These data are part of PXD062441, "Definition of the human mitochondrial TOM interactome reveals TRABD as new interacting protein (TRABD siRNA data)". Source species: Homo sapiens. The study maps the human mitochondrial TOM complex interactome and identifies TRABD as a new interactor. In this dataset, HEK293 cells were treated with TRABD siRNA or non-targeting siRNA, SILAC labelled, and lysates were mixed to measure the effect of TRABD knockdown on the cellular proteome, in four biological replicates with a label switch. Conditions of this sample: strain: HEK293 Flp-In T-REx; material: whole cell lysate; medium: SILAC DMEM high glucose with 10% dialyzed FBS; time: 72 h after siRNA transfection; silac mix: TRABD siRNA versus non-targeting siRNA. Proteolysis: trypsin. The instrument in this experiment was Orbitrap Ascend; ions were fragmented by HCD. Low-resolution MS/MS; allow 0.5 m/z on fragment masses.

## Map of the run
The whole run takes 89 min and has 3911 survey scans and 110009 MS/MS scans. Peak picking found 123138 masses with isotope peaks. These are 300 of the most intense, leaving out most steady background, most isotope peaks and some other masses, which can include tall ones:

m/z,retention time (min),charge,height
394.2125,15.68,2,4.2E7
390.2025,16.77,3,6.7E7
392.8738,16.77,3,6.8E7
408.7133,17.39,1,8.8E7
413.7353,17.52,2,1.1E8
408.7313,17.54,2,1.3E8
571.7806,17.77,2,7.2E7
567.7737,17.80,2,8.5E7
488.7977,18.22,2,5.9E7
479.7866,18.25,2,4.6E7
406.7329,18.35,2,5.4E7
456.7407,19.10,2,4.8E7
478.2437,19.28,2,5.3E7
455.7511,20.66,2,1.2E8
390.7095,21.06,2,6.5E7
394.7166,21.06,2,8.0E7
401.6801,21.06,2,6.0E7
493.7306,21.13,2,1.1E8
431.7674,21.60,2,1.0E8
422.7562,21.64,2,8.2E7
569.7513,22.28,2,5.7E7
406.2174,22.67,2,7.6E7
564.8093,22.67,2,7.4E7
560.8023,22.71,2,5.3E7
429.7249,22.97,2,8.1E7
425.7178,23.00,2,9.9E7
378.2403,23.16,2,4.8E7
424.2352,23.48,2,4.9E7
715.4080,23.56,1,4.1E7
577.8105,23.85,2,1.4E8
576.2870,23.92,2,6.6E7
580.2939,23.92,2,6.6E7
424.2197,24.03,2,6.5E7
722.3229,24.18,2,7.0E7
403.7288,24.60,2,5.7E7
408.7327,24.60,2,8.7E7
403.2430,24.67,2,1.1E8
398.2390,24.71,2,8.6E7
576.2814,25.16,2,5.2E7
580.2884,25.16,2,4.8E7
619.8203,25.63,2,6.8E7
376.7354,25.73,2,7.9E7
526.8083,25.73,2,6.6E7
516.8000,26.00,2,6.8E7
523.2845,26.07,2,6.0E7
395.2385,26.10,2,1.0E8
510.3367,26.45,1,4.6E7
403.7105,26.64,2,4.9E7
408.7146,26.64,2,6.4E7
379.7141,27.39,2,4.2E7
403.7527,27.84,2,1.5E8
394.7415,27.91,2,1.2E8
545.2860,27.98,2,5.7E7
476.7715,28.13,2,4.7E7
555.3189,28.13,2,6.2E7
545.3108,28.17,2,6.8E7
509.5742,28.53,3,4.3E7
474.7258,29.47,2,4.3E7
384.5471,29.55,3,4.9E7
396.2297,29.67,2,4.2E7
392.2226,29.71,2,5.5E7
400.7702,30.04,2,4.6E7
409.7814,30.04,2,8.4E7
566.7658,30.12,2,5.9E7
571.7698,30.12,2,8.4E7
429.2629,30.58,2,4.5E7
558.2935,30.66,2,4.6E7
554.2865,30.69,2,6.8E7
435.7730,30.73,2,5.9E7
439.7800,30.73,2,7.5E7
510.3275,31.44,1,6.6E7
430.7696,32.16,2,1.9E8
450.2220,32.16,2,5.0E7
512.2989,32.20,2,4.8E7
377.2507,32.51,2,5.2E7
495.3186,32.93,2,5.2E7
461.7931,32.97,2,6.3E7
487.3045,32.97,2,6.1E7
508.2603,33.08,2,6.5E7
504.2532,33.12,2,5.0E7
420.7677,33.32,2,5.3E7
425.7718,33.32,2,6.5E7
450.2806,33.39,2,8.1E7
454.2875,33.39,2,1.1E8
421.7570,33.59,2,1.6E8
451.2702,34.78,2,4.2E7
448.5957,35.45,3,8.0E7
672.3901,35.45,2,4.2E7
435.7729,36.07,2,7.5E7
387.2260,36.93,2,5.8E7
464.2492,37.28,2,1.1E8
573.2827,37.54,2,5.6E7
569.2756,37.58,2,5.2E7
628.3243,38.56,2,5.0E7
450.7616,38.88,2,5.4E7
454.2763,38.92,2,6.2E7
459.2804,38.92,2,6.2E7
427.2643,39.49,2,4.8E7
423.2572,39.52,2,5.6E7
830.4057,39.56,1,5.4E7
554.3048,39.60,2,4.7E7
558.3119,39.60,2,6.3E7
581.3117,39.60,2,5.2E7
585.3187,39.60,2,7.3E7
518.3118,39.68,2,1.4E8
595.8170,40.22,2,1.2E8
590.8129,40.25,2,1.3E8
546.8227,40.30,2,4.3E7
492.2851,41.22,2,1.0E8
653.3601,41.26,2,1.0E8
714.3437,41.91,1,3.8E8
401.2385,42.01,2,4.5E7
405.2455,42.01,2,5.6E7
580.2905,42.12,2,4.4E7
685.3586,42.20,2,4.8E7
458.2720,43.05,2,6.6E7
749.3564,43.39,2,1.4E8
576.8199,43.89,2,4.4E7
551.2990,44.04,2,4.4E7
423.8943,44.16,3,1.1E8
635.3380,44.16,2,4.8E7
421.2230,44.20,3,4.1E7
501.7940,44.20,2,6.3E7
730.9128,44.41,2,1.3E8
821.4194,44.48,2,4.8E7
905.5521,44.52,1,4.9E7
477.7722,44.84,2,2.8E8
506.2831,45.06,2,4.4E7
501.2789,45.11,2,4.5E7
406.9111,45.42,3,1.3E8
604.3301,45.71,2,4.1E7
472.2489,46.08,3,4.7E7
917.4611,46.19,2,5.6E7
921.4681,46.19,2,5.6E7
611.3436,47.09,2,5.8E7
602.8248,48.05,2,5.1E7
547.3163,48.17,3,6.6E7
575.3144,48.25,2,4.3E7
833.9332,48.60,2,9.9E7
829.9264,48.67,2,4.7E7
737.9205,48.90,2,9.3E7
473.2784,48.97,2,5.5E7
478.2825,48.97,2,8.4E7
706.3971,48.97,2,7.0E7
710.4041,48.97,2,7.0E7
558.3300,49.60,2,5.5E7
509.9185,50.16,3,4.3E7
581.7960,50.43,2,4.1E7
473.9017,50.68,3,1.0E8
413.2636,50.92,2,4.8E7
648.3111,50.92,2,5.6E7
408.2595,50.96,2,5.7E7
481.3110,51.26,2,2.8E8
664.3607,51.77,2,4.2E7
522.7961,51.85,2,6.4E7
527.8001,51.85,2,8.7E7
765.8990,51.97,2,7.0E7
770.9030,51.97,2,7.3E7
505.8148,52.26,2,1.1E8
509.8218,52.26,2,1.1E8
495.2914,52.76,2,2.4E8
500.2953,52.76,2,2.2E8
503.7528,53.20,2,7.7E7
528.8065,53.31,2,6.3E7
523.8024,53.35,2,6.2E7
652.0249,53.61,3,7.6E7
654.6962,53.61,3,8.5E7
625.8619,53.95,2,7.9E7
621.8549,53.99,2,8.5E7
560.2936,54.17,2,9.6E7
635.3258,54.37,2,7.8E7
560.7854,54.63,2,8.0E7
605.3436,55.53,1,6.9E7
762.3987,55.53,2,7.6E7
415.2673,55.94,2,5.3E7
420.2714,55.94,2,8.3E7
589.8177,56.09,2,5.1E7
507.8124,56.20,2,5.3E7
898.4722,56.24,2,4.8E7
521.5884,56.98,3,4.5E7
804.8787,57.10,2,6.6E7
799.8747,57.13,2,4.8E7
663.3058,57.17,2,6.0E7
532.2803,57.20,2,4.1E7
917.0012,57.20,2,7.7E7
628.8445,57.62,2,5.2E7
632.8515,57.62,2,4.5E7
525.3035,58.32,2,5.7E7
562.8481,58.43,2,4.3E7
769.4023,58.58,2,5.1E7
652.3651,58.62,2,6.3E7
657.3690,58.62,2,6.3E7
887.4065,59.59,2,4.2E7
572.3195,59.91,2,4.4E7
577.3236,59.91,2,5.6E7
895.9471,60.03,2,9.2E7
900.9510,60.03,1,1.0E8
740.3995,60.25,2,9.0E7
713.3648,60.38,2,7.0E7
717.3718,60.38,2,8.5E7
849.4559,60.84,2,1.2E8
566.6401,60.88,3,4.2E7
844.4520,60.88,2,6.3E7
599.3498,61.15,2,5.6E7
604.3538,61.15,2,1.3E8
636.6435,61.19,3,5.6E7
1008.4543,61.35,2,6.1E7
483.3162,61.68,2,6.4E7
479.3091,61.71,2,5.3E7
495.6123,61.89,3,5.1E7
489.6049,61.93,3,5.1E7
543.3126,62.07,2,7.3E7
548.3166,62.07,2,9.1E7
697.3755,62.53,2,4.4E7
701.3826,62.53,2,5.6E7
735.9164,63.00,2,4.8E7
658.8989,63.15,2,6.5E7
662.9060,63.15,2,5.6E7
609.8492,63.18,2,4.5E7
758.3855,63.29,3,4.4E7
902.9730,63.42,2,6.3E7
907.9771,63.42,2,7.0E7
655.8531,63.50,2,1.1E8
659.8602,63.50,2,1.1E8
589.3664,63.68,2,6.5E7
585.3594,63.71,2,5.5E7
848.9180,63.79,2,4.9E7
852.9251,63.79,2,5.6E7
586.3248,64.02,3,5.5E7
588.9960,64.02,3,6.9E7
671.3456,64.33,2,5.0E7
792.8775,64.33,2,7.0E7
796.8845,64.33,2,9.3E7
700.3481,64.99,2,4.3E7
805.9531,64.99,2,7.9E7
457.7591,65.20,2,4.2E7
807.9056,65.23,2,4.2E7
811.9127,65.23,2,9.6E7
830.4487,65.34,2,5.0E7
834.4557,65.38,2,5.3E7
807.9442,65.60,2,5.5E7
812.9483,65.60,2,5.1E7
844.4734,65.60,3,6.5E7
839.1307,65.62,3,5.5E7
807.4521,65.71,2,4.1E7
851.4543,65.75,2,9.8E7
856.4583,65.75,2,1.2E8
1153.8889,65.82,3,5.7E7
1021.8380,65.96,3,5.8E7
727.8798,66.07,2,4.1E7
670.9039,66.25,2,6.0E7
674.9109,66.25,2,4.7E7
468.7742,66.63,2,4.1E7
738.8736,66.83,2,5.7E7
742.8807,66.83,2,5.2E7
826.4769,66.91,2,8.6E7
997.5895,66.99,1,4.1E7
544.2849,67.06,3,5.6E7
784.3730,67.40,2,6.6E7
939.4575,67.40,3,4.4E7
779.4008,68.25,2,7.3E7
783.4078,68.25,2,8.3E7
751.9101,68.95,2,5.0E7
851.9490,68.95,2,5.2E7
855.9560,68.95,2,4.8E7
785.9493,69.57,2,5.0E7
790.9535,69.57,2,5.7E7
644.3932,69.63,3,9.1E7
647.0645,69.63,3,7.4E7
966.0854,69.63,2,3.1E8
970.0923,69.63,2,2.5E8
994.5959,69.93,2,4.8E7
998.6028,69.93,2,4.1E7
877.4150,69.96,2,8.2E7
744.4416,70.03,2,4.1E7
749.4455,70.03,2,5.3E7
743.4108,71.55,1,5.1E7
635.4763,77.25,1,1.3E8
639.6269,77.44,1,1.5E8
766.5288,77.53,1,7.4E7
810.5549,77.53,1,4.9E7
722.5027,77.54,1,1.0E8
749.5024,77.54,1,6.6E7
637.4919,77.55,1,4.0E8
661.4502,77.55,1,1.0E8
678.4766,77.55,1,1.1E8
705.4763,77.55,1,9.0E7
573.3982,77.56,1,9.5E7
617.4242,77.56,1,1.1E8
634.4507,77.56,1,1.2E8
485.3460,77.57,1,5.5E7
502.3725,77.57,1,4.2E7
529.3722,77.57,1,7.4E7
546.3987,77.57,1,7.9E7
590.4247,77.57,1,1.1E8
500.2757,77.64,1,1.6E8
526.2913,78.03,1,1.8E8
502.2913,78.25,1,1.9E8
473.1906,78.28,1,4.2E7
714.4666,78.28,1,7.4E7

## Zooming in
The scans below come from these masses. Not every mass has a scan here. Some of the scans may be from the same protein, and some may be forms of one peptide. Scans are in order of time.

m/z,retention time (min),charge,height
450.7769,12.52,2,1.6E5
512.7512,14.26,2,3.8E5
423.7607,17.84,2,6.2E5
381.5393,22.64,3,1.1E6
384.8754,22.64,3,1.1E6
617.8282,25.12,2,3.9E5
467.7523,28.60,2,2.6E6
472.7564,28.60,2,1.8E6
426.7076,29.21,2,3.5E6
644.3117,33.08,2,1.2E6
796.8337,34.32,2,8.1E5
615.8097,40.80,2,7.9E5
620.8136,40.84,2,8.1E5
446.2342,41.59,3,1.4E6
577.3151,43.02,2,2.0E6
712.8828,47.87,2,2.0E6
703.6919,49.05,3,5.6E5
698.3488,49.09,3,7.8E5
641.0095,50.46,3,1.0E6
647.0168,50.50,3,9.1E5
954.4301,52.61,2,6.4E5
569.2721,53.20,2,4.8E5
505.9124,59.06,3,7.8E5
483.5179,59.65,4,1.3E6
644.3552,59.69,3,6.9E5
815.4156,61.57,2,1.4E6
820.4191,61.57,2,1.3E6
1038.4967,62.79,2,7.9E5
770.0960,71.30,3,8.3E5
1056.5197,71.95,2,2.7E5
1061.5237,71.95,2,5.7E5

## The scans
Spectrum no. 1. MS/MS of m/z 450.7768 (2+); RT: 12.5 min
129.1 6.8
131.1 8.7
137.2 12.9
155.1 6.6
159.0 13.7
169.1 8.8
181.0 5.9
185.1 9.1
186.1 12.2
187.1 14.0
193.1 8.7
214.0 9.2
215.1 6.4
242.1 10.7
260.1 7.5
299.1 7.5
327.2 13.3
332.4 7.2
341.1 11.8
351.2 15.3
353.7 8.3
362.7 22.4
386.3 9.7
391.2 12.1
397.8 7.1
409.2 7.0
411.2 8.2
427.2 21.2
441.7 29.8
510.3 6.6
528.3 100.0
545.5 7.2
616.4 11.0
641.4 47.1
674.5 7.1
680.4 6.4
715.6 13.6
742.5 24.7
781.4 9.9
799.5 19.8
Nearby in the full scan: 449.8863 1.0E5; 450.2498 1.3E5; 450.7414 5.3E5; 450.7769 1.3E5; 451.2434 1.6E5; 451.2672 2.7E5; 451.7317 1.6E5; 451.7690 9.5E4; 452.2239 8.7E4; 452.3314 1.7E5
Peptide: ANVEK(+8)PVK(+8)
Chance of being right: 0.65
Could also be: GQVLKDLK (confidence 0.05)
Another sequence also explains some of the peaks.
Protein: Golgi reassembly-stacking protein 2 (GORASP2, Q9H8Y8) (or a close relative), if the peptide is right
Marked peaks, assuming the first: y1 = 155.1; y3 = 351.2; y5 = 616.4; y6 = 715.6; b2 = 186.1; y1-18 = 137.2; b2-17 = 169.1; p-18(2+) = 441.7

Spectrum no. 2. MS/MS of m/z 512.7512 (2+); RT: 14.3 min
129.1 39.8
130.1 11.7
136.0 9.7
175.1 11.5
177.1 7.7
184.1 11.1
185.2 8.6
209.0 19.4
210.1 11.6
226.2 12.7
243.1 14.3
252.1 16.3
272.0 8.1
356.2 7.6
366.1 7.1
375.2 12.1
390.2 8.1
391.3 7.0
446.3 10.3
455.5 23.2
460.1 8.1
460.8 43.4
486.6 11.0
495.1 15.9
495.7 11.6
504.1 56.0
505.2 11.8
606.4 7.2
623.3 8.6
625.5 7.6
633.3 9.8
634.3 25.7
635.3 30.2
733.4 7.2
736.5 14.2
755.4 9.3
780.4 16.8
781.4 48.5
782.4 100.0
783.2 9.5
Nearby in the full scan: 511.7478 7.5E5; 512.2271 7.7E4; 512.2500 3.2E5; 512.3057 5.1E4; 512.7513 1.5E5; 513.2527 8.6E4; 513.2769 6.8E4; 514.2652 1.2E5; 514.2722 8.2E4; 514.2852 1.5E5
Peptide: QC(cam)LQENPK(+8)
Chance of being right: 0.99
Protein: Presequence protease, mitochondrial (PITRM1, Q5JRX3)
Marked peaks: y2 = 252.1; y3 = 366.1; y4 = 495.1; y5 = 623.3; y6 = 736.5; y5-17 = 606.4; b2-17 = 272.0; b6-18 = 755.4; p-18(2+) = 504.1

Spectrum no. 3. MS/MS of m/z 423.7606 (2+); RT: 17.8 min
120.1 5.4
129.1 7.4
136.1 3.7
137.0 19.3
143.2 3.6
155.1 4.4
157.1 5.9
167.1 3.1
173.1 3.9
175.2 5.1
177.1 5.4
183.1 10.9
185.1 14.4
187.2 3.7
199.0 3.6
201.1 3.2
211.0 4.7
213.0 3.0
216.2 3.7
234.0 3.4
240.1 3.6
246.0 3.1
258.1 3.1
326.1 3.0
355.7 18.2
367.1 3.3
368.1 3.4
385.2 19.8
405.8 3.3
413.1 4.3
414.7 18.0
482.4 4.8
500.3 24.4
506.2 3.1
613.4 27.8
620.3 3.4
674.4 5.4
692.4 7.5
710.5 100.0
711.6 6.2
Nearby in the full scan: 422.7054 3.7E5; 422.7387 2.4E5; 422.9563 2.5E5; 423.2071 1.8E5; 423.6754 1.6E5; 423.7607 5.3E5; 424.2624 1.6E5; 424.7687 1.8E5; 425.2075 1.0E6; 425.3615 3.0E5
Peptide: K(+8)PIDSLR(+10)
Chance of being right: 0.99
Protein: Serine/arginine repetitive matrix protein 2 (SRRM2, Q9UQ35)
Marked peaks: y1 = 185.1; y3 = 385.2; y4 = 500.3; y5 = 613.4; y6 = 710.5; y6(2+) = 355.7; y1-18 = 167.1; y3-17 = 368.1; y6-18 = 692.4; b2-18 = 216.2; p-18(2+) = 414.7; y6+i = 711.6

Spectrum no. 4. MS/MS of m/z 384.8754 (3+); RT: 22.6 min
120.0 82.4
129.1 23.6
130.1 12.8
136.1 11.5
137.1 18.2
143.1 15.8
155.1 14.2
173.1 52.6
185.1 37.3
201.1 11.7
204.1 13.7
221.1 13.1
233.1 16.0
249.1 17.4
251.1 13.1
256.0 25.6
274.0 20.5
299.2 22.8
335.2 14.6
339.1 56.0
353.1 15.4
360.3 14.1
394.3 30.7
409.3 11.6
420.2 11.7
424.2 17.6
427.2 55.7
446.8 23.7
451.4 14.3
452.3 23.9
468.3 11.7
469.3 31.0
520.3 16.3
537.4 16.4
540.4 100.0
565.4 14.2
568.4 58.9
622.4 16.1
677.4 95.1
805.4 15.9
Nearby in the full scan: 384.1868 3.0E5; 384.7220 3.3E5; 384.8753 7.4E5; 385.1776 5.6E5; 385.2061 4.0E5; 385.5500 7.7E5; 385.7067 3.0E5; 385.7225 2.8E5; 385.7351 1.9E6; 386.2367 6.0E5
Peptide: IFSQHLQNR(+10)
Chance of being right: 0.99
Protein: Presequence protease, mitochondrial (PITRM1, Q5JRX3)
Marked peaks: y1 = 185.1; y2 = 299.2; y3 = 427.2; y4 = 540.4; y5 = 677.4; y5(2+) = 339.1; y6 = 805.4; y7(2+) = 446.8; y8(2+) = 520.3; y3-18 = 409.3; a2 = 233.1; immonium F = 120.0

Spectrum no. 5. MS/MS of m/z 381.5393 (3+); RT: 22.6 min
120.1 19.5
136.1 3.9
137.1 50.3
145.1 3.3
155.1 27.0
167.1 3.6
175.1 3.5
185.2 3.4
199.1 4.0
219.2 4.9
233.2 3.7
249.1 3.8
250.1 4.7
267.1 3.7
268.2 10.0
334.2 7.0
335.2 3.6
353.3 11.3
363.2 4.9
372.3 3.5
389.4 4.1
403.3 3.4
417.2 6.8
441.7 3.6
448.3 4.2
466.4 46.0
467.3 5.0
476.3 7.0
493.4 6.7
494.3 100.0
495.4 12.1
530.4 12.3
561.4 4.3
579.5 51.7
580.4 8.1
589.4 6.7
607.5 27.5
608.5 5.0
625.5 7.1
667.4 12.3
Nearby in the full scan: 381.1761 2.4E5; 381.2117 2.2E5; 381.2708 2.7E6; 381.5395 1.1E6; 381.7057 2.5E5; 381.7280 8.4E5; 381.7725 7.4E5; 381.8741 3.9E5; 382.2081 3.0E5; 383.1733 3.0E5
Against scan 4, this peptide measures about 10.01 Da lighter. Moved by the same mass: that scan's y1 to 175.1, y3 to 417.2, y4 to 530.4, y5 to 667.4.
Peptide: IFSQHLQNR
Chance of being right: 0.90
Protein: Presequence protease, mitochondrial (PITRM1, Q5JRX3)
Marked peaks: y1 = 175.1; y3 = 417.2; y4 = 530.4; y5 = 667.4; b4 = 476.3; a2 = 233.2; immonium F = 120.1

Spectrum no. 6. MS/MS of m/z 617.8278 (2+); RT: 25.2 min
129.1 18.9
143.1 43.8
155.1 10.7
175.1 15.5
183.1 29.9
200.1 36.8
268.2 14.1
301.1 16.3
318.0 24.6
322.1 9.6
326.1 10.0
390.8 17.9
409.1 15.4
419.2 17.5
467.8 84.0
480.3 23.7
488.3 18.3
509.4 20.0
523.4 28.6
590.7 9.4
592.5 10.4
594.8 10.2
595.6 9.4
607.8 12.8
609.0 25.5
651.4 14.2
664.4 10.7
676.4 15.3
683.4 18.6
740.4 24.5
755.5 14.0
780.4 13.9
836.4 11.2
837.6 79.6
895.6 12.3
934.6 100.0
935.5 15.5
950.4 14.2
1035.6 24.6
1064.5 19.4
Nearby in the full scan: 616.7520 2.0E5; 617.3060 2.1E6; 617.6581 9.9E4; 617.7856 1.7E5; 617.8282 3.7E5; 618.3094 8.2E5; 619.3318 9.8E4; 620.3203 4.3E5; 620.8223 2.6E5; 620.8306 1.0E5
Peptide: AQTPPGPSLSGSK(+8)
Chance of being right: 0.99
Protein: Serine/arginine repetitive matrix protein 2 (SRRM2, Q9UQ35)
Marked peaks: y1 = 155.1; y7 = 683.4; y8 = 740.4; y9 = 837.6; y9(2+) = 419.2; y10 = 934.6; y10(2+) = 467.8; y11 = 1035.6; b2 = 200.1; b3 = 301.1; b2-17 = 183.1; p-18(2+) = 609.0; y10+i = 935.5

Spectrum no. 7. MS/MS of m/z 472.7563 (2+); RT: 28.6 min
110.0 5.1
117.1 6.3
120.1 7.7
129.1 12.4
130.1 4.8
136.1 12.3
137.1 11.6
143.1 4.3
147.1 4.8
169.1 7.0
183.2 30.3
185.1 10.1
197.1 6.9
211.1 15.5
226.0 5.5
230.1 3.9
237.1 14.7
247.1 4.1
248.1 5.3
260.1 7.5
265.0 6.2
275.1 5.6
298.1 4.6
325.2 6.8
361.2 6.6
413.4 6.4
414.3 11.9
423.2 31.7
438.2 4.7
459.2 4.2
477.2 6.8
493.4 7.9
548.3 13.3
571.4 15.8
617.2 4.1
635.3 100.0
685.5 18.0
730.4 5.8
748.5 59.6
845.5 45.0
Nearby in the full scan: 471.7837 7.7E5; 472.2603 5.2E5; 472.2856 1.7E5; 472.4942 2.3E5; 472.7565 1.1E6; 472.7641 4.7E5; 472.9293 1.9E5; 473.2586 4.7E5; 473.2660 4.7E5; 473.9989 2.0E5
Peptide: VPLSAYER(+10)
Chance of being right: 0.99
Protein: Serine/arginine repetitive matrix protein 2 (SRRM2, Q9UQ35)
Marked peaks: y1 = 185.1; y3 = 477.2; y4 = 548.3; y5 = 635.3; y6 = 748.5; y7 = 845.5; y7(2+) = 423.2; b2 = 197.1; y3-18 = 459.2; y5-18 = 617.2; y6-18 = 730.4; y7-18(2+) = 414.3; a2 = 169.1; immonium Y = 136.1

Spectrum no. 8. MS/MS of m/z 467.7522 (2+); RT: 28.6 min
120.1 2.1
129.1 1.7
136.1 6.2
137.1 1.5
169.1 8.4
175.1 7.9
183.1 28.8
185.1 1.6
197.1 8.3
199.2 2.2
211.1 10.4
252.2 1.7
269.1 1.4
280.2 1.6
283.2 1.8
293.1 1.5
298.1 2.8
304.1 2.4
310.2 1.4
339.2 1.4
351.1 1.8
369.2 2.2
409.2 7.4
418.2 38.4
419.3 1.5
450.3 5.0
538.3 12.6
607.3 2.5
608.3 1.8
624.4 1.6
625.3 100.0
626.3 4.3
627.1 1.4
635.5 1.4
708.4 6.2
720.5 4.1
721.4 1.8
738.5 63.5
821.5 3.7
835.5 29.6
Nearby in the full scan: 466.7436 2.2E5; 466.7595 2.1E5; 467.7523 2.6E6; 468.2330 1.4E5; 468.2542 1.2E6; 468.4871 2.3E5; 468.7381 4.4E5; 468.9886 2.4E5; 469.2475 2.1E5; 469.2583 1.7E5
Against scan 7, the neutral mass is about 10.01 Da lighter. Shared peaks include that scan's b2. Moved by the same mass: that scan's y1 to 175.1, y4 to 538.3, y5 to 625.3, y6 to 738.5, y7 to 835.5.
Peptide: VPLSAYER
Chance of being right: 0.99
Protein: Serine/arginine repetitive matrix protein 2 (SRRM2, Q9UQ35)
Marked peaks: y1 = 175.1; y4 = 538.3; y5 = 625.3; y6 = 738.5; y7 = 835.5; y7(2+) = 418.2; b2 = 197.1; y5-18 = 607.3; y6-18 = 720.5; y7-18(2+) = 409.2; a2 = 169.1; immonium Y = 136.1; y5+i = 626.3

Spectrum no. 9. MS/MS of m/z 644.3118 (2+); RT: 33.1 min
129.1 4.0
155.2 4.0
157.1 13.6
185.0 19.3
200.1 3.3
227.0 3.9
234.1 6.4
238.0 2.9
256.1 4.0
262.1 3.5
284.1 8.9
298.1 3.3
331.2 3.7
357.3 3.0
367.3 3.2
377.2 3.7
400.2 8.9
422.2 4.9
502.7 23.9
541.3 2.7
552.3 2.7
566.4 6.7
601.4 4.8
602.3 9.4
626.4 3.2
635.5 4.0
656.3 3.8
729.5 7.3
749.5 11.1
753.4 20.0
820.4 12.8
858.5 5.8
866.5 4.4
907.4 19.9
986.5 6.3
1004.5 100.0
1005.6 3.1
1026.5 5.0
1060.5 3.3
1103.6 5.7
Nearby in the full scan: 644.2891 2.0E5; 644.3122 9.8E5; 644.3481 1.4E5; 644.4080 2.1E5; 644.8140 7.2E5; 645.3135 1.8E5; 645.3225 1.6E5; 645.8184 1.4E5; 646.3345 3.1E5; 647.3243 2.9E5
Peptide: SPVPSAFSDQSR(+10)
Chance of being right: 0.99
Protein: Serine/arginine repetitive matrix protein 2 (SRRM2, Q9UQ35)
Marked peaks: y3 = 400.2; y5 = 602.3; y6 = 749.5; y7 = 820.4; y8 = 907.4; y9 = 1004.5; y9(2+) = 502.7; y10(2+) = 552.3; b3 = 284.1; y9-18 = 986.5; a2 = 157.1; a3 = 256.1; y1 or b2 = 185.0; p-18(2+) = 635.5; y9+i = 1005.6

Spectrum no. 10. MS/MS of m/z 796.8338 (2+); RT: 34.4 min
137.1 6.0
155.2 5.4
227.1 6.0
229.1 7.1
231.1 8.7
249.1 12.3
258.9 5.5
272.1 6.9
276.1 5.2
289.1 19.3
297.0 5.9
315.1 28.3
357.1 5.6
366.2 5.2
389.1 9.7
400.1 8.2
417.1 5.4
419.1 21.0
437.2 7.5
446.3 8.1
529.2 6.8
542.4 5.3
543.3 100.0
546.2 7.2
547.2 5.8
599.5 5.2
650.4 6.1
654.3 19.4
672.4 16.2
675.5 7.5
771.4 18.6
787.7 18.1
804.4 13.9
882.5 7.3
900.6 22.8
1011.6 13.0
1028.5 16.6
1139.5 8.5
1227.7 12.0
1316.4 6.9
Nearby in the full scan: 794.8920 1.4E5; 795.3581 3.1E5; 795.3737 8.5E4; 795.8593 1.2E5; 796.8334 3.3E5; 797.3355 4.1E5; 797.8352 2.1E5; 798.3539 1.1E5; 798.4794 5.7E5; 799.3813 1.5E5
Peptide: EFC(cam)QQEVEPMC(cam)K(+8)
Chance of being right: 0.99
Protein: Ubiquitin thioesterase OTUB1 (OTUB1, Q96FW1)
Marked peaks: y1 = 155.2; y2 = 315.1; y3 = 446.3; y4 = 543.3; y5 = 672.4; y6 = 771.4; y7 = 900.6; y8 = 1028.5; b3 = 437.2; y1-18 = 137.1; y5-18 = 654.3; y7-18 = 882.5; y8-17 = 1011.6; y9-17 = 1139.5; b3-18 = 419.1; b5-18 = 675.5; b6-18 = 804.4; a2 = 249.1; p-18(2+) = 787.7

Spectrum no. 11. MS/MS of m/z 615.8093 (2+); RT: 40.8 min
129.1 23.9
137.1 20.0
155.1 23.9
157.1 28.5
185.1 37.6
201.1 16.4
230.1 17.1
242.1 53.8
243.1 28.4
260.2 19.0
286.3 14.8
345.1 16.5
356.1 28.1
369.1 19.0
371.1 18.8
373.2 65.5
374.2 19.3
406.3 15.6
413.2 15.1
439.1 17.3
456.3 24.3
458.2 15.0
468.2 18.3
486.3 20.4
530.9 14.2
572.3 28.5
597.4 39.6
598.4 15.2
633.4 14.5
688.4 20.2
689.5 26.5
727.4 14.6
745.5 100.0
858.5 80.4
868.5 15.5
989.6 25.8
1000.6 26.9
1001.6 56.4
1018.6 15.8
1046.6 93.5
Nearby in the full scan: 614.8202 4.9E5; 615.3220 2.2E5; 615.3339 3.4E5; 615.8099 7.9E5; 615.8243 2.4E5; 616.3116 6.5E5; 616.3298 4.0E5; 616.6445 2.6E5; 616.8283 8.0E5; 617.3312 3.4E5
Peptide: SPGMLEPLGSSR
Chance of being right: 0.99
Protein: Serine/arginine repetitive matrix protein 2 (SRRM2, Q9UQ35)
Marked peaks: y4 = 406.3; y7 = 745.5; y8 = 858.5; y9 = 989.6; y10 = 1046.6; y11(2+) = 572.3; b2 = 185.1; b3 = 242.1; b4 = 373.2; b5 = 486.3; y7-18 = 727.4; b5-18 = 468.2; a2 or y1-18 = 157.1; b4+i = 374.2

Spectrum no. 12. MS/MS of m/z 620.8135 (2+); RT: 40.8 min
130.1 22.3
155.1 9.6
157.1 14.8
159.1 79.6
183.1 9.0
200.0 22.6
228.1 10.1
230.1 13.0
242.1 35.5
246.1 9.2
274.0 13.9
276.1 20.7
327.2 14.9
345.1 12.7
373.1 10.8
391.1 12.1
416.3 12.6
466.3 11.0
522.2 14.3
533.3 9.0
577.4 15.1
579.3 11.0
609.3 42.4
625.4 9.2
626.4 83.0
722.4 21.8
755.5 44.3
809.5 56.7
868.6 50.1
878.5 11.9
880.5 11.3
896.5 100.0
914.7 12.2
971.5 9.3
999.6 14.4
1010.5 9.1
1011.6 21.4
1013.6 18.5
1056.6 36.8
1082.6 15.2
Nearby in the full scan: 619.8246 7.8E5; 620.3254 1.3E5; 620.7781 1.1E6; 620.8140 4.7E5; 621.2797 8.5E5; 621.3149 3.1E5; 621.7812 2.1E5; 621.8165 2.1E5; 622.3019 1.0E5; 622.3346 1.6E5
Against scan 11, the neutral mass is about 10.01 Da heavier. Shared peaks include that scan's b3 and b4. Shifted by that mass: that scan's y4 to 416.3, y7 to 755.5, y8 to 868.6, y9 to 999.6, y10 to 1056.6.
Peptide: SPGMLEPLGSSR(+10)
Chance of being right: 0.99
Protein: Serine/arginine repetitive matrix protein 2 (SRRM2, Q9UQ35)
Marked peaks: y4 = 416.3; y6 = 626.4; y7 = 755.5; y8 = 868.6; y9 = 999.6; y10 = 1056.6; y11(2+) = 577.4; b3 = 242.1; b4 = 373.1; a2 = 157.1; a4 = 345.1

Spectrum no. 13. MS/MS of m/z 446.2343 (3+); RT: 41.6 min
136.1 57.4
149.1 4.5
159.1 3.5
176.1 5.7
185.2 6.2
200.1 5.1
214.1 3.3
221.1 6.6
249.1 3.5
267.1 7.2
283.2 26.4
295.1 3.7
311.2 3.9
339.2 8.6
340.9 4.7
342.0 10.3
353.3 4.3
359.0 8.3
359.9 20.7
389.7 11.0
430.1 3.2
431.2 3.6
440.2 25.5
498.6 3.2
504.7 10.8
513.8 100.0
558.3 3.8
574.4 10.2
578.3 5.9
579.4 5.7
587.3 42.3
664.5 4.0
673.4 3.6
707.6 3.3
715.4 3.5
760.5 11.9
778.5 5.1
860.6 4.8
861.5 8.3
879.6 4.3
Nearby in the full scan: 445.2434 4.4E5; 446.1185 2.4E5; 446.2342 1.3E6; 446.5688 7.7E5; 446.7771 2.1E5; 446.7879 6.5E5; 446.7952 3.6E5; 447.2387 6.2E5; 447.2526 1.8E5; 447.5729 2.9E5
Peptide: YFFTSVSR(+10)PGR(+10)
Chance of being right: 0.99
Protein: HLA class I histocompatibility antigen, A alpha chain (HLA-A, P04439)
Marked peaks: y1 = 185.2; y3 = 339.2; y7 = 778.5; y7(2+) = 389.7; y8 = 879.6; y9(2+) = 513.8; y10(2+) = 587.3; b2 = 311.2; y5-18 = 574.4; y6-18 = 673.4; y7-18 = 760.5; y8-18 = 861.5; y9-18(2+) = 504.7; a2 = 283.2; a3 = 430.1; y8(2+) or b3-18 = 440.2; immonium Y = 136.1

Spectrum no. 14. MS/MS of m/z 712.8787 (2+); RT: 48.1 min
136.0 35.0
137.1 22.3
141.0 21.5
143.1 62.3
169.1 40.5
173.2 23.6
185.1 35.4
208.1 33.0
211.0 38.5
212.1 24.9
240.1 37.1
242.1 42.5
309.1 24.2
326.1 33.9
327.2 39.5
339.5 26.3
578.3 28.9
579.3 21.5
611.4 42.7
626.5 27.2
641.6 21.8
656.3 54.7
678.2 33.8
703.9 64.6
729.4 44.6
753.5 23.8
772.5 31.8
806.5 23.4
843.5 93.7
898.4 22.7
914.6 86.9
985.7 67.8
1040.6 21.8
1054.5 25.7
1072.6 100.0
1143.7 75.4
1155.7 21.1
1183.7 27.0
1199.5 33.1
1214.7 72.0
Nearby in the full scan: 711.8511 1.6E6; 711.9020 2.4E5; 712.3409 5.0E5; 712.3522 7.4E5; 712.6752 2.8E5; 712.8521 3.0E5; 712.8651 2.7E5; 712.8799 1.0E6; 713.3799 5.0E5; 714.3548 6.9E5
Peptide: IPAASAAAMNLASAR(+10)
Chance of being right: 0.99
Protein: Serine/arginine repetitive matrix protein 2 (SRRM2, Q9UQ35)
Marked peaks: y1 = 185.1; y6 = 641.6; y7 = 772.5; y8 = 843.5; y9 = 914.6; y10 = 985.7; y11 = 1072.6; y12 = 1143.7; y13 = 1214.7; y14(2+) = 656.3; b2 = 211.0; b10 = 898.4; y11-18 or a12 = 1054.5; p-18(2+) = 703.9

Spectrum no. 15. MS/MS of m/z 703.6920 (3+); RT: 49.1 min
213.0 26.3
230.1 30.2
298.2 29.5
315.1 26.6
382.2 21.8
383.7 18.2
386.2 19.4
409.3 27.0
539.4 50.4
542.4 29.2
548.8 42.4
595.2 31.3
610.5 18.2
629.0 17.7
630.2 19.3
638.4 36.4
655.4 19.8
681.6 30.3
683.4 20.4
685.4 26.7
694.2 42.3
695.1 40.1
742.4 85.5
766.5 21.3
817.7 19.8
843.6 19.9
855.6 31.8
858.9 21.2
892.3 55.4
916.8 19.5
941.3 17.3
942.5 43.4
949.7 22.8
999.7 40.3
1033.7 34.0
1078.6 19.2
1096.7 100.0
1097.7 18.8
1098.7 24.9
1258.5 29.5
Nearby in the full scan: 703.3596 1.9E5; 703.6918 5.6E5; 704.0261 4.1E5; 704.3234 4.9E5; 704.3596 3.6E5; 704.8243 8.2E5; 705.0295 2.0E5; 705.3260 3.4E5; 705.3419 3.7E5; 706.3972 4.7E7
Peptide: SK(+8)DSLVQSC(cam)PGSLSLC(cam)AGVK(+8)
Chance of being right: 0.99
Protein: Serine/arginine repetitive matrix protein 2 (SRRM2, Q9UQ35)
Marked peaks: y4 = 382.2; y5 = 542.4; y6 = 655.4; y7 = 742.4; y8 = 855.6; y9 = 942.5; y10 = 999.7; y11 = 1096.7; y11(2+) = 548.8; y12(2+) = 629.0; b5 = 539.4; b6 = 638.4; b7 = 766.5; b7(2+) = 383.7; b4-17 = 409.3; a6 = 610.5; y11+i = 1097.7

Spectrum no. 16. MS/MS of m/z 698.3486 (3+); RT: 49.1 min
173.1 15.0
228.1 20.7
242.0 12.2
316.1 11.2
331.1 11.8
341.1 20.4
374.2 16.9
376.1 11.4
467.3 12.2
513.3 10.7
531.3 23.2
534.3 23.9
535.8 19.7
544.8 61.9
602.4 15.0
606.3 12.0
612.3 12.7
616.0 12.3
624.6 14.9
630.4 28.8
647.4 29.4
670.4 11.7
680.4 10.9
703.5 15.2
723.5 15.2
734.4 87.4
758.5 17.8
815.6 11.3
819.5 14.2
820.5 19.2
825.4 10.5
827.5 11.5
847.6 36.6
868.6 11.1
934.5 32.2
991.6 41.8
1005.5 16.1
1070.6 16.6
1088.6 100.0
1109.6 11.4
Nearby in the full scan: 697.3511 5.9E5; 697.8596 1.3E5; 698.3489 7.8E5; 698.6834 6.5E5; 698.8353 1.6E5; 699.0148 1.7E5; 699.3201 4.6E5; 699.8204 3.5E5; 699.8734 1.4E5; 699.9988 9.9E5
Peptide: SKDSLVQSC(cam)PGSLSLC(cam)AGVK
Chance of being right: 0.99
Protein: Serine/arginine repetitive matrix protein 2 (SRRM2, Q9UQ35)
Marked peaks: y4 = 374.2; y5 = 534.3; y6 = 647.4; y7 = 734.4; y8 = 847.6; y9 = 934.5; y10 = 991.6; y11 = 1088.6; y11(2+) = 544.8; b3 = 331.1; b5 = 531.3; b6 = 630.4; b7 = 758.5; b9 = 1005.5; b13(2+) = 680.4; y11-18 = 1070.6; y11-18(2+) = 535.8; y12-18(2+) = 616.0; b5-18 = 513.3; b6-18 = 612.3; b8-18 = 827.5; a6 = 602.4

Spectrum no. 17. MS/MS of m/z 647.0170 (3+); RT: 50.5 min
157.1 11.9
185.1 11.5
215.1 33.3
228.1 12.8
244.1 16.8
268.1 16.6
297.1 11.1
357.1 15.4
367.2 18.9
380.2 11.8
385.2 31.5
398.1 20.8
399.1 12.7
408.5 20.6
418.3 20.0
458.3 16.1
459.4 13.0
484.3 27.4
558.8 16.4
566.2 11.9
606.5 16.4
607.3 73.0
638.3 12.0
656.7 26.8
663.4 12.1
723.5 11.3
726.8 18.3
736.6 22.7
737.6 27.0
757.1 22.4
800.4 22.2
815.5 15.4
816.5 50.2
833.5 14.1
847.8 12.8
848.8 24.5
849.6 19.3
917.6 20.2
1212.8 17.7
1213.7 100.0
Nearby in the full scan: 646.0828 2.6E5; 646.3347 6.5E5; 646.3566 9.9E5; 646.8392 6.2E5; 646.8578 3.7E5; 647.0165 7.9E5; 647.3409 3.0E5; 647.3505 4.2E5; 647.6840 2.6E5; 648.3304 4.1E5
Peptide: IEPSTVVPAQTPWDK(+8)PR(+10)
Chance of being right: 0.99
Protein: Presequence protease, mitochondrial (PITRM1, Q5JRX3)
Marked peaks: y1 = 185.1; y3 = 418.3; y6 = 816.5; y7 = 917.6; y9(2+) = 558.8; y10 = 1213.7; y10(2+) = 607.3; y13(2+) = 757.1; y14(2+) = 800.4; y15(2+) = 848.8; a2 = 215.1

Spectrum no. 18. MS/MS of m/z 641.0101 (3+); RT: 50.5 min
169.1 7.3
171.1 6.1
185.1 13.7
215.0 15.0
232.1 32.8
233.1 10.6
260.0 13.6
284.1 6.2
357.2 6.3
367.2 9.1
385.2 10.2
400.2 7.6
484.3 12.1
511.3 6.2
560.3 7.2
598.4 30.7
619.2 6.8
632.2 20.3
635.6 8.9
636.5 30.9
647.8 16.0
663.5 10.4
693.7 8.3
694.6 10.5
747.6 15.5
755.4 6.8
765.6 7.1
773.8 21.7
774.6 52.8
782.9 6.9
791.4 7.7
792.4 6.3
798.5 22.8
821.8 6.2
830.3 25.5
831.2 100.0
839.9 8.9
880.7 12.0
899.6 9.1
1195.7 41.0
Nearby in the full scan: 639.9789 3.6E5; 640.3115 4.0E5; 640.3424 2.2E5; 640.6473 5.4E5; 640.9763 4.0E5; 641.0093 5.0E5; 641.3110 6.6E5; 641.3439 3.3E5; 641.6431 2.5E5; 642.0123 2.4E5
Relative to scan 17, the neutral mass is about 18.02 Da lighter. Moved by the same mass, divided by the ion's charge: that scan's y3 to 400.2, y6 to 798.5, y7 to 899.6, y10 to 1195.7, y10(2+) to 598.4.
Peptide: IEPSTVVPAQTPWDKPR
Chance of being right: 0.99
Protein: Presequence protease, mitochondrial (PITRM1, Q5JRX3)
Marked peaks: y3 = 400.2; y6 = 798.5; y7 = 899.6; y9(3+) = 367.2; y10 = 1195.7; y10(2+) = 598.4; y11(2+) = 647.8; y14(2+) = 791.4; y15(2+) = 839.9; y15-18(2+) = 831.2; a2 = 215.0

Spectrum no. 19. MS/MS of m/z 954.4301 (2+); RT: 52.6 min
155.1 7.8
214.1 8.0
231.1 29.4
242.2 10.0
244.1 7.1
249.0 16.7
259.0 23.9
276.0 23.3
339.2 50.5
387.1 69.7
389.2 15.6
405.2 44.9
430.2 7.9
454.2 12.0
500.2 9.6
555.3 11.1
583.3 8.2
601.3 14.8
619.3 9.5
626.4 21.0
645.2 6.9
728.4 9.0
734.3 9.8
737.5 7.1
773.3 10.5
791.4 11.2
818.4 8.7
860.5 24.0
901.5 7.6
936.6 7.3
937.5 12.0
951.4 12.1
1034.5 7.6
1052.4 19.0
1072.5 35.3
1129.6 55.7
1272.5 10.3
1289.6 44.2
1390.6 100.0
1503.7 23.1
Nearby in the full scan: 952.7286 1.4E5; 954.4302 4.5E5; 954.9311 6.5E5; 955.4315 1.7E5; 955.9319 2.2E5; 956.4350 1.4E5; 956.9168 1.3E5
Peptide: EFQITC(cam)GPDSFATDPSK(+8)
Chance of being right: 0.99
Protein: Presequence protease, mitochondrial (PITRM1, Q5JRX3)
Marked peaks: y1 = 155.1; y2 = 242.2; y3 = 339.2; y4 = 454.2; y5 = 555.3; y6 = 626.4; y7 = 773.3; y8 = 860.5; y10 = 1072.5; y11 = 1129.6; y12 = 1289.6; y12(2+) = 645.2; y13 = 1390.6; y14 = 1503.7; b3 = 405.2; b5 = 619.3; y12-17 = 1272.5; b2-18 = 259.0; b3-18 = 387.1; b4-18 = 500.2; b5-18 = 601.3; b7-18 = 818.4; a2 = 249.0

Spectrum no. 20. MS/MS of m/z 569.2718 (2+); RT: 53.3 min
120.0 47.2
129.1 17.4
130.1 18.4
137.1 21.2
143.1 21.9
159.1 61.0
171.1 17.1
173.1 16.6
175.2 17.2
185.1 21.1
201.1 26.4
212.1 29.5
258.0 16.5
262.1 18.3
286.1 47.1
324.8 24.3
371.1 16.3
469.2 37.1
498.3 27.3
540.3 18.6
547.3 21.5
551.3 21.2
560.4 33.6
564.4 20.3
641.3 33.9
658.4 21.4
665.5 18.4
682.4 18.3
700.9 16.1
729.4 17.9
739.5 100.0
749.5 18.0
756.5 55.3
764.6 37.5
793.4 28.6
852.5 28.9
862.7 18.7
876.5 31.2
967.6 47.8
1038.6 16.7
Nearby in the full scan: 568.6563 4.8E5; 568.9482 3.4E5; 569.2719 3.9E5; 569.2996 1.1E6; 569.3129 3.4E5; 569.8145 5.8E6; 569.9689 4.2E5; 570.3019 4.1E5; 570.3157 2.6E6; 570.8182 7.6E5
Peptide: FNFAC(cam)LEAR(+10)
Chance of being right: 0.99
Protein: Malonyl-CoA-acyl carrier protein transacylase, mitochondrial (MCAT, Q8IVS2)
Marked peaks: y1 = 185.1; y4 = 498.3; y5 = 658.4; y6 = 729.4; y7 = 876.5; b2 = 262.1; p-18(2+) = 560.4

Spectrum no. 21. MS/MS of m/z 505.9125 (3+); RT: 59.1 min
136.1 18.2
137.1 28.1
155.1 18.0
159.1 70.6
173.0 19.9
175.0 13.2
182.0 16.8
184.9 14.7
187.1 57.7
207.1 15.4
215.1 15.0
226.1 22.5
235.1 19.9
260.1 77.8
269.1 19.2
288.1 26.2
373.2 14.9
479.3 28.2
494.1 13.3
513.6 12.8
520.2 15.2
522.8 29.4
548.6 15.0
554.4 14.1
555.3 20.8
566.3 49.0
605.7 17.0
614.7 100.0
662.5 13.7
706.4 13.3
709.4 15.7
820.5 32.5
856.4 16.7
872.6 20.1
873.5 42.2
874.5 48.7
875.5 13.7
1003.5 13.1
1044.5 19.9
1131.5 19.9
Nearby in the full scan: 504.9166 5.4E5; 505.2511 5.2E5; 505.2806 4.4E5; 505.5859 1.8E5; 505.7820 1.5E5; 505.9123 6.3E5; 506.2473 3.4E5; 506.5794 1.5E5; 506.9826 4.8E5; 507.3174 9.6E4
Peptide: TWPSSHNWFFAK(+8)
Chance of being right: 0.99
Protein: Protein CREG1 (CREG1, O75629)
Marked peaks: y1 = 155.1; y2 = 226.1; y3 = 373.2; y3(2+) = 187.1; y4 = 520.2; y5 = 706.4; y6 = 820.5; y7(2+) = 479.3; y8 = 1044.5; y8(2+) = 522.8; y9 = 1131.5; y9(2+) = 566.3; y10(2+) = 614.7; b2 = 288.1; y1-18 = 137.1; a2 = 260.1; immonium W = 159.1

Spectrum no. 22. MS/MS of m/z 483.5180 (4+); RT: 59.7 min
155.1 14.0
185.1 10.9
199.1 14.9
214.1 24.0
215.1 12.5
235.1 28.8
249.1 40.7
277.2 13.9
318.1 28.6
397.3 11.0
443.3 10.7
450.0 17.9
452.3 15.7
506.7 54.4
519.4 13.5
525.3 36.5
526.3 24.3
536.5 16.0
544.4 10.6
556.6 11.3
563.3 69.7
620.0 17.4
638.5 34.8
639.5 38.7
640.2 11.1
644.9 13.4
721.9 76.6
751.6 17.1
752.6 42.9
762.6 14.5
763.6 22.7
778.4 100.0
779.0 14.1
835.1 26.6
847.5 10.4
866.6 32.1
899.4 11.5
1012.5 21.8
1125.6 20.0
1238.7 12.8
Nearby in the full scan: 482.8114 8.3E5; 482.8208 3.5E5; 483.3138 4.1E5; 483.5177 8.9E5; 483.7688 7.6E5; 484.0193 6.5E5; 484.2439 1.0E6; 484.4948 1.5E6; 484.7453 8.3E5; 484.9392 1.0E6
Peptide: VYLLYR(+10)PGHYDILYK(+8)
Chance of being right: 0.99
Protein: Ubiquitin thioesterase OTUB1 (OTUB1, Q96FW1)
Marked peaks: y1 = 155.1; y2 = 318.1; y4 = 544.4; y11(2+) = 721.9; y12(2+) = 778.4; y12(3+) = 519.4; y13(2+) = 835.1; a2 = 235.1

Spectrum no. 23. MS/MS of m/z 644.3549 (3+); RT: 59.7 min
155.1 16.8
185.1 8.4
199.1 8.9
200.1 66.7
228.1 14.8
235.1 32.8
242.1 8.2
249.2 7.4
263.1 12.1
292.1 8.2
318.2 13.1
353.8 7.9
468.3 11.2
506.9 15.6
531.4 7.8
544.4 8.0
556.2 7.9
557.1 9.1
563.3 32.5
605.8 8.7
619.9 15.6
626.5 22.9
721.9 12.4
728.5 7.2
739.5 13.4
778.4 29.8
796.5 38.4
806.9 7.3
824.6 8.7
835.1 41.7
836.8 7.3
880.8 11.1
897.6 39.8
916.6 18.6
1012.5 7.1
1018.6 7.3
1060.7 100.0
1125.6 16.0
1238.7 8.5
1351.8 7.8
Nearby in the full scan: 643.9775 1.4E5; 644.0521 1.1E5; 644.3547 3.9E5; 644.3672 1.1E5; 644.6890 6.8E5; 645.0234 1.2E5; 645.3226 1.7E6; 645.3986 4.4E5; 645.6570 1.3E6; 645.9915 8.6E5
The same neutral mass as scan 22, in a different charge state and at about the same time. The peaks in common include that scan's y1, y2, y4, y11(2+), y12(2+) and y13(2+).
Peptide: VYLLYR(+10)PGHYDILYK(+8)
Chance of being right: 0.98
Protein: Ubiquitin thioesterase OTUB1 (OTUB1, Q96FW1)
Marked peaks: y1 = 155.1; y2 = 318.2; y4 = 544.4; y11(2+) = 721.9; y12(2+) = 778.4; y13(2+) = 835.1; y14(2+) = 916.6; b2 = 263.1; a2 = 235.1; y13(3+) or y9(2+) = 557.1

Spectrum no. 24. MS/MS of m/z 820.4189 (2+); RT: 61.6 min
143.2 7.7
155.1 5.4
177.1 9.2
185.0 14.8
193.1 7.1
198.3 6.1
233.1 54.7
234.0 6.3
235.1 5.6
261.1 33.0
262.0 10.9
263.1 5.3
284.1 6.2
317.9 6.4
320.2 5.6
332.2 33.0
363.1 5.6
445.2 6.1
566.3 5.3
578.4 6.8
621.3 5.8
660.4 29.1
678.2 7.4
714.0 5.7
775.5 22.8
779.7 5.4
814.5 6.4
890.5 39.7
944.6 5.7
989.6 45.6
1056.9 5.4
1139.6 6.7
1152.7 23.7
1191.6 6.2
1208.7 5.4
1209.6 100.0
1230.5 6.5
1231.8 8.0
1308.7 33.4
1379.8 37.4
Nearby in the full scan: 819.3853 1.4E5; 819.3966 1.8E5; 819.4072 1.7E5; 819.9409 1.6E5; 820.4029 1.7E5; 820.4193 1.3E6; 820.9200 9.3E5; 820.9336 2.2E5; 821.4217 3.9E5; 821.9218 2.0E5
Peptide: FIAVGYVDDTQFVR(+10)
Chance of being right: 0.99
Protein: HLA class I histocompatibility antigen, A alpha chain (HLA-A, P04439)
Marked peaks: y1 = 185.0; y2 = 284.1; y5 = 660.4; y6 = 775.5; y7 = 890.5; y8 = 989.6; y9 = 1152.7; y10 = 1209.6; y11 = 1308.7; y12 = 1379.8; b2 = 261.1; b3 = 332.2; a2 = 233.1

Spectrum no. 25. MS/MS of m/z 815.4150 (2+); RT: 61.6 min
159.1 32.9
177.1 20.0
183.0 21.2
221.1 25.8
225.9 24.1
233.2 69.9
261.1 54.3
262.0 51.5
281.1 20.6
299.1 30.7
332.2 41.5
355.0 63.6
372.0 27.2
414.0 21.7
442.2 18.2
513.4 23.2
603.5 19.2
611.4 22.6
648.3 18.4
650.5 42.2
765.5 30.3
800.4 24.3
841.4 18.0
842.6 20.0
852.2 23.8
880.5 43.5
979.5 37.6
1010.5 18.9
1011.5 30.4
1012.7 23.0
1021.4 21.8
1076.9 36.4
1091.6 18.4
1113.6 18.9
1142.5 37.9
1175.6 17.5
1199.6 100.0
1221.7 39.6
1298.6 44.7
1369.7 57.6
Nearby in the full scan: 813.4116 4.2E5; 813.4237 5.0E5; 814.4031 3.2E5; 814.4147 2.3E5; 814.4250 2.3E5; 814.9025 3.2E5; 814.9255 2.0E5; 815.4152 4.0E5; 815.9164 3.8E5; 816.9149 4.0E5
Compared with scan 24, the neutral mass is about 10.01 Da lighter. Recurring here: that scan's b2 and b3. Shifted by that mass: scan 24's y5 to 650.5, y6 to 765.5, y7 to 880.5, y8 to 979.5, y9 to 1142.5.
Peptide: FIAVGYVDDTQFVR
Chance of being right: 0.99
Protein: HLA class I histocompatibility antigen, A alpha chain (HLA-A, P04439)
Marked peaks: y5 = 650.5; y6 = 765.5; y7 = 880.5; y8 = 979.5; y9 = 1142.5; y10 = 1199.6; y11 = 1298.6; y12 = 1369.7; b2 = 261.1; b3 = 332.2; a2 = 233.2

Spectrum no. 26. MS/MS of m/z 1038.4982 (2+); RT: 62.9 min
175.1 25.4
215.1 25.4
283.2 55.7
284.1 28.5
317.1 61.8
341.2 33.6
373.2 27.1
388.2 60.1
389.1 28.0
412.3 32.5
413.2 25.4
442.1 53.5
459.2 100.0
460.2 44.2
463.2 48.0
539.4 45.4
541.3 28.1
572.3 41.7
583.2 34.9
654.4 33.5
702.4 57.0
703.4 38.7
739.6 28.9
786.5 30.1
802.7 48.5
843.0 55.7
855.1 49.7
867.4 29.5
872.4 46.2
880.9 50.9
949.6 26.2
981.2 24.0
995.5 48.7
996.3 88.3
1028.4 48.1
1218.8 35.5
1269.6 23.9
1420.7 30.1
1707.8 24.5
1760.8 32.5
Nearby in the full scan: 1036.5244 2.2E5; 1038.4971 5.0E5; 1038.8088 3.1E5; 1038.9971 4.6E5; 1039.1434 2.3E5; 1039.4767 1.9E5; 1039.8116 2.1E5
Peptide: TLTPAGDLQETFSGMDQVR(+10)
Chance of being right: 0.99
Protein: Presequence protease, mitochondrial (PITRM1, Q5JRX3)
Marked peaks: y3 = 412.3; y7 = 802.7; y8 = 949.6; y11(2+) = 654.4; y12 = 1420.7; y16 = 1760.8; y16(2+) = 880.9; b2 = 215.1; b6 = 541.3

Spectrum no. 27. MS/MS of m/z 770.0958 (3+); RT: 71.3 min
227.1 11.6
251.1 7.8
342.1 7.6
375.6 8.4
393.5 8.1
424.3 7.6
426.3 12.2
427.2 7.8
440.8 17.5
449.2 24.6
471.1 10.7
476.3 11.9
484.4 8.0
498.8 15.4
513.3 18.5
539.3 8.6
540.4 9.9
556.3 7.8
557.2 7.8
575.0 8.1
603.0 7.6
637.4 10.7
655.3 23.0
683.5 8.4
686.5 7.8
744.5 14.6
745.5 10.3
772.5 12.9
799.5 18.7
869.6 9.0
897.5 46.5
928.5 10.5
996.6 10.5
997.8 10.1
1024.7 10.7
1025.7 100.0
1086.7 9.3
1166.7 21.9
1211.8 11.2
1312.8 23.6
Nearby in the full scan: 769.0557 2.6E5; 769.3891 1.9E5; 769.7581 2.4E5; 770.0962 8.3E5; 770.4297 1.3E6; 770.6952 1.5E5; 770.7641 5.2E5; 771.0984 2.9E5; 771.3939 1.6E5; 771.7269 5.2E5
Peptide: IHGFTVNQVTSVPELFLTAVK(+8)
Chance of being right: 0.99
Protein: Presequence protease, mitochondrial (PITRM1, Q5JRX3)
Marked peaks: y4 = 426.3; y5 = 539.3; y6 = 686.5; y7 = 799.5; y8 = 928.5; y9 = 1025.7; y9(2+) = 513.3; y11 = 1211.8; y12 = 1312.8; b2 = 251.1; b5 = 556.3; b6 = 655.3; b8 = 897.5; b8(2+) = 449.2; b9 = 996.6; b9(2+) = 498.8; b6-18 = 637.4; b10-18(2+) = 540.4

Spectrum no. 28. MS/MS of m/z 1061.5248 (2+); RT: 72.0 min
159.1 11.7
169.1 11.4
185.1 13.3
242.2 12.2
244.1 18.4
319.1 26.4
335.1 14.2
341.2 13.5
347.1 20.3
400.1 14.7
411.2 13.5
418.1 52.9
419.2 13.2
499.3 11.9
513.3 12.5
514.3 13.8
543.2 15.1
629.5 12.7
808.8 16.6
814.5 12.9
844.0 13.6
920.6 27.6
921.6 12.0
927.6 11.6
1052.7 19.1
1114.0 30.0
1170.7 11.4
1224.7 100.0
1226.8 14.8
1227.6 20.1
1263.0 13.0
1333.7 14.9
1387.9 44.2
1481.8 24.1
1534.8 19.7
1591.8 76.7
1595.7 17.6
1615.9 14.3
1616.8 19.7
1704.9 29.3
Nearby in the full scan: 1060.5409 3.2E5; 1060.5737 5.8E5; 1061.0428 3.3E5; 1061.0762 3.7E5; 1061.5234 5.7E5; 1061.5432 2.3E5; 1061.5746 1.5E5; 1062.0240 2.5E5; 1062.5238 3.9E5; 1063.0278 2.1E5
Peptide: C(cam)WALGFYPAEITLTWQR(+10)
Chance of being right: 0.99
Protein: HLA class I histocompatibility antigen, A alpha chain (HLA-A, P04439) (or a close relative)
Marked peaks: y1 = 185.1; y3 = 499.3; y6 = 814.5; y7 = 927.6; y10 = 1224.7; y11 = 1387.9; y12 = 1534.8; y13 = 1591.8; y14 = 1704.9; b2 = 347.1; b3 = 418.1; y14-18(2+) = 844.0; b3-18 = 400.1; b4-18 = 513.3; a2 = 319.1; p-18(2+) = 1052.7; immonium W = 159.1; b3+i = 419.2

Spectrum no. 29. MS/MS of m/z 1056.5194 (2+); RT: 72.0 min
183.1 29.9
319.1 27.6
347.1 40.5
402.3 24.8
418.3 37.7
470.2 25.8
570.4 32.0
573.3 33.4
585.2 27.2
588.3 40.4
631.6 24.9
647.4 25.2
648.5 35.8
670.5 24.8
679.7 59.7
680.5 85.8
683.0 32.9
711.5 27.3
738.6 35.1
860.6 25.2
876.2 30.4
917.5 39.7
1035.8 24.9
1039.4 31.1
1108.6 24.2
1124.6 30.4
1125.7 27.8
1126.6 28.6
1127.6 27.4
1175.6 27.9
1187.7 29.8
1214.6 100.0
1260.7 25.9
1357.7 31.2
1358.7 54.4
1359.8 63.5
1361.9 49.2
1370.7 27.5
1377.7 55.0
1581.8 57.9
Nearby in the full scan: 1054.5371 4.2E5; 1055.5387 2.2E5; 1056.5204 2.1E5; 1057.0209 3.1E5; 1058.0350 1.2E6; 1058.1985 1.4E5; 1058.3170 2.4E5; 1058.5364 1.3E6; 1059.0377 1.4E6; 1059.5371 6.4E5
Against scan 28, the neutral mass is about 10.01 Da lighter. Recurring here: that scan's b2 and b3. Shifted by that mass: that scan's y7 to 917.5, y10 to 1214.6, y11 to 1377.7, y13 to 1581.8.
Peptide: C(cam)WALGFYPAEITLTWQR
Chance of being right: 0.90
Protein: HLA class I histocompatibility antigen, A alpha chain (HLA-A, P04439) (or a close relative)
Marked peaks: y7 = 917.5; y10 = 1214.6; y11 = 1377.7; y13 = 1581.8; b2 = 347.1; b3 = 418.3; b5 = 588.3; y4-17 = 573.3; a2 = 319.1

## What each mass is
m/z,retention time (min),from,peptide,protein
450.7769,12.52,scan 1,ANVEK(+8)PVK(+8) (uncertain),"GORASP2 (or a close relative), if the peptide is right"
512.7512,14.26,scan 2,QC(cam)LQENPK(+8),PITRM1
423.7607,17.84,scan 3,K(+8)PIDSLR(+10),SRRM2
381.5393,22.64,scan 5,IFSQHLQNR,PITRM1
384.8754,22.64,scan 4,IFSQHLQNR(+10),PITRM1
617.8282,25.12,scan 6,AQTPPGPSLSGSK(+8),SRRM2
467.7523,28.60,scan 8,VPLSAYER,SRRM2
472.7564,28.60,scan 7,VPLSAYER(+10),SRRM2
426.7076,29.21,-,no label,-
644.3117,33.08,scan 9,SPVPSAFSDQSR(+10),SRRM2
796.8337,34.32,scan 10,EFC(cam)QQEVEPMC(cam)K(+8),OTUB1
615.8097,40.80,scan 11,SPGMLEPLGSSR,SRRM2
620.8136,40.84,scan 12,SPGMLEPLGSSR(+10),SRRM2
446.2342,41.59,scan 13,YFFTSVSR(+10)PGR(+10),HLA-A
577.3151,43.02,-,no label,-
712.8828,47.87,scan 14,IPAASAAAMNLASAR(+10),SRRM2
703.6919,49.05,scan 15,SK(+8)DSLVQSC(cam)PGSLSLC(cam)AGVK(+8),SRRM2
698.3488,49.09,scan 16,SKDSLVQSC(cam)PGSLSLC(cam)AGVK,SRRM2
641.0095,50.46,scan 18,IEPSTVVPAQTPWDKPR,PITRM1
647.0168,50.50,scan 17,IEPSTVVPAQTPWDK(+8)PR(+10),PITRM1
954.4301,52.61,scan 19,EFQITC(cam)GPDSFATDPSK(+8),PITRM1
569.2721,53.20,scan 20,FNFAC(cam)LEAR(+10),MCAT
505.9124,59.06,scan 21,TWPSSHNWFFAK(+8),CREG1
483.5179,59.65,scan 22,VYLLYR(+10)PGHYDILYK(+8),OTUB1
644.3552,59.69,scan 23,VYLLYR(+10)PGHYDILYK(+8),OTUB1
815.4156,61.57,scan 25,FIAVGYVDDTQFVR,HLA-A
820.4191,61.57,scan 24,FIAVGYVDDTQFVR(+10),HLA-A
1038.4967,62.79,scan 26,TLTPAGDLQETFSGMDQVR(+10),PITRM1
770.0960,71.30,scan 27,IHGFTVNQVTSVPELFLTAVK(+8),PITRM1
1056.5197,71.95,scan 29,C(cam)WALGFYPAEITLTWQR,HLA-A (or a close relative)
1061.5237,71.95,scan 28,C(cam)WALGFYPAEITLTWQR(+10),HLA-A (or a close relative)

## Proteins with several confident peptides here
- Scans 2, 4, 5, 17, 18, 19, 26 and 27: 6 peptides of Presequence protease, mitochondrial (PITRM1, Q5JRX3). These scans cover residues 46-66, 216-224, 291-324, 476-483 and 729-747 of its 1037 residues.
- Scans 3, 6, 7, 8, 9, 11, 12, 14, 15 and 16: 7 peptides of Serine/arginine repetitive matrix protein 2 (SRRM2, Q9UQ35). These scans cover residues 1001-1013, 1021-1040, 2132-2143, 2232-2246, 2385-2392, 2449-2460 and 2680-2686 of its 2752 residues.
- Scans 10, 22 and 23: 2 peptides of Ubiquitin thioesterase OTUB1 (OTUB1, Q96FW1). These scans cover residues 202-213 and 257-271 of its 271 residues.
- Scans 13, 24, 25, 28 and 29: 3 peptides of HLA class I histocompatibility antigen, A alpha chain (HLA-A, P04439). These scans cover residues 31-41, 46-59 and 227-243 of its 365 residues. 1 of the peptides could also come from a close relative.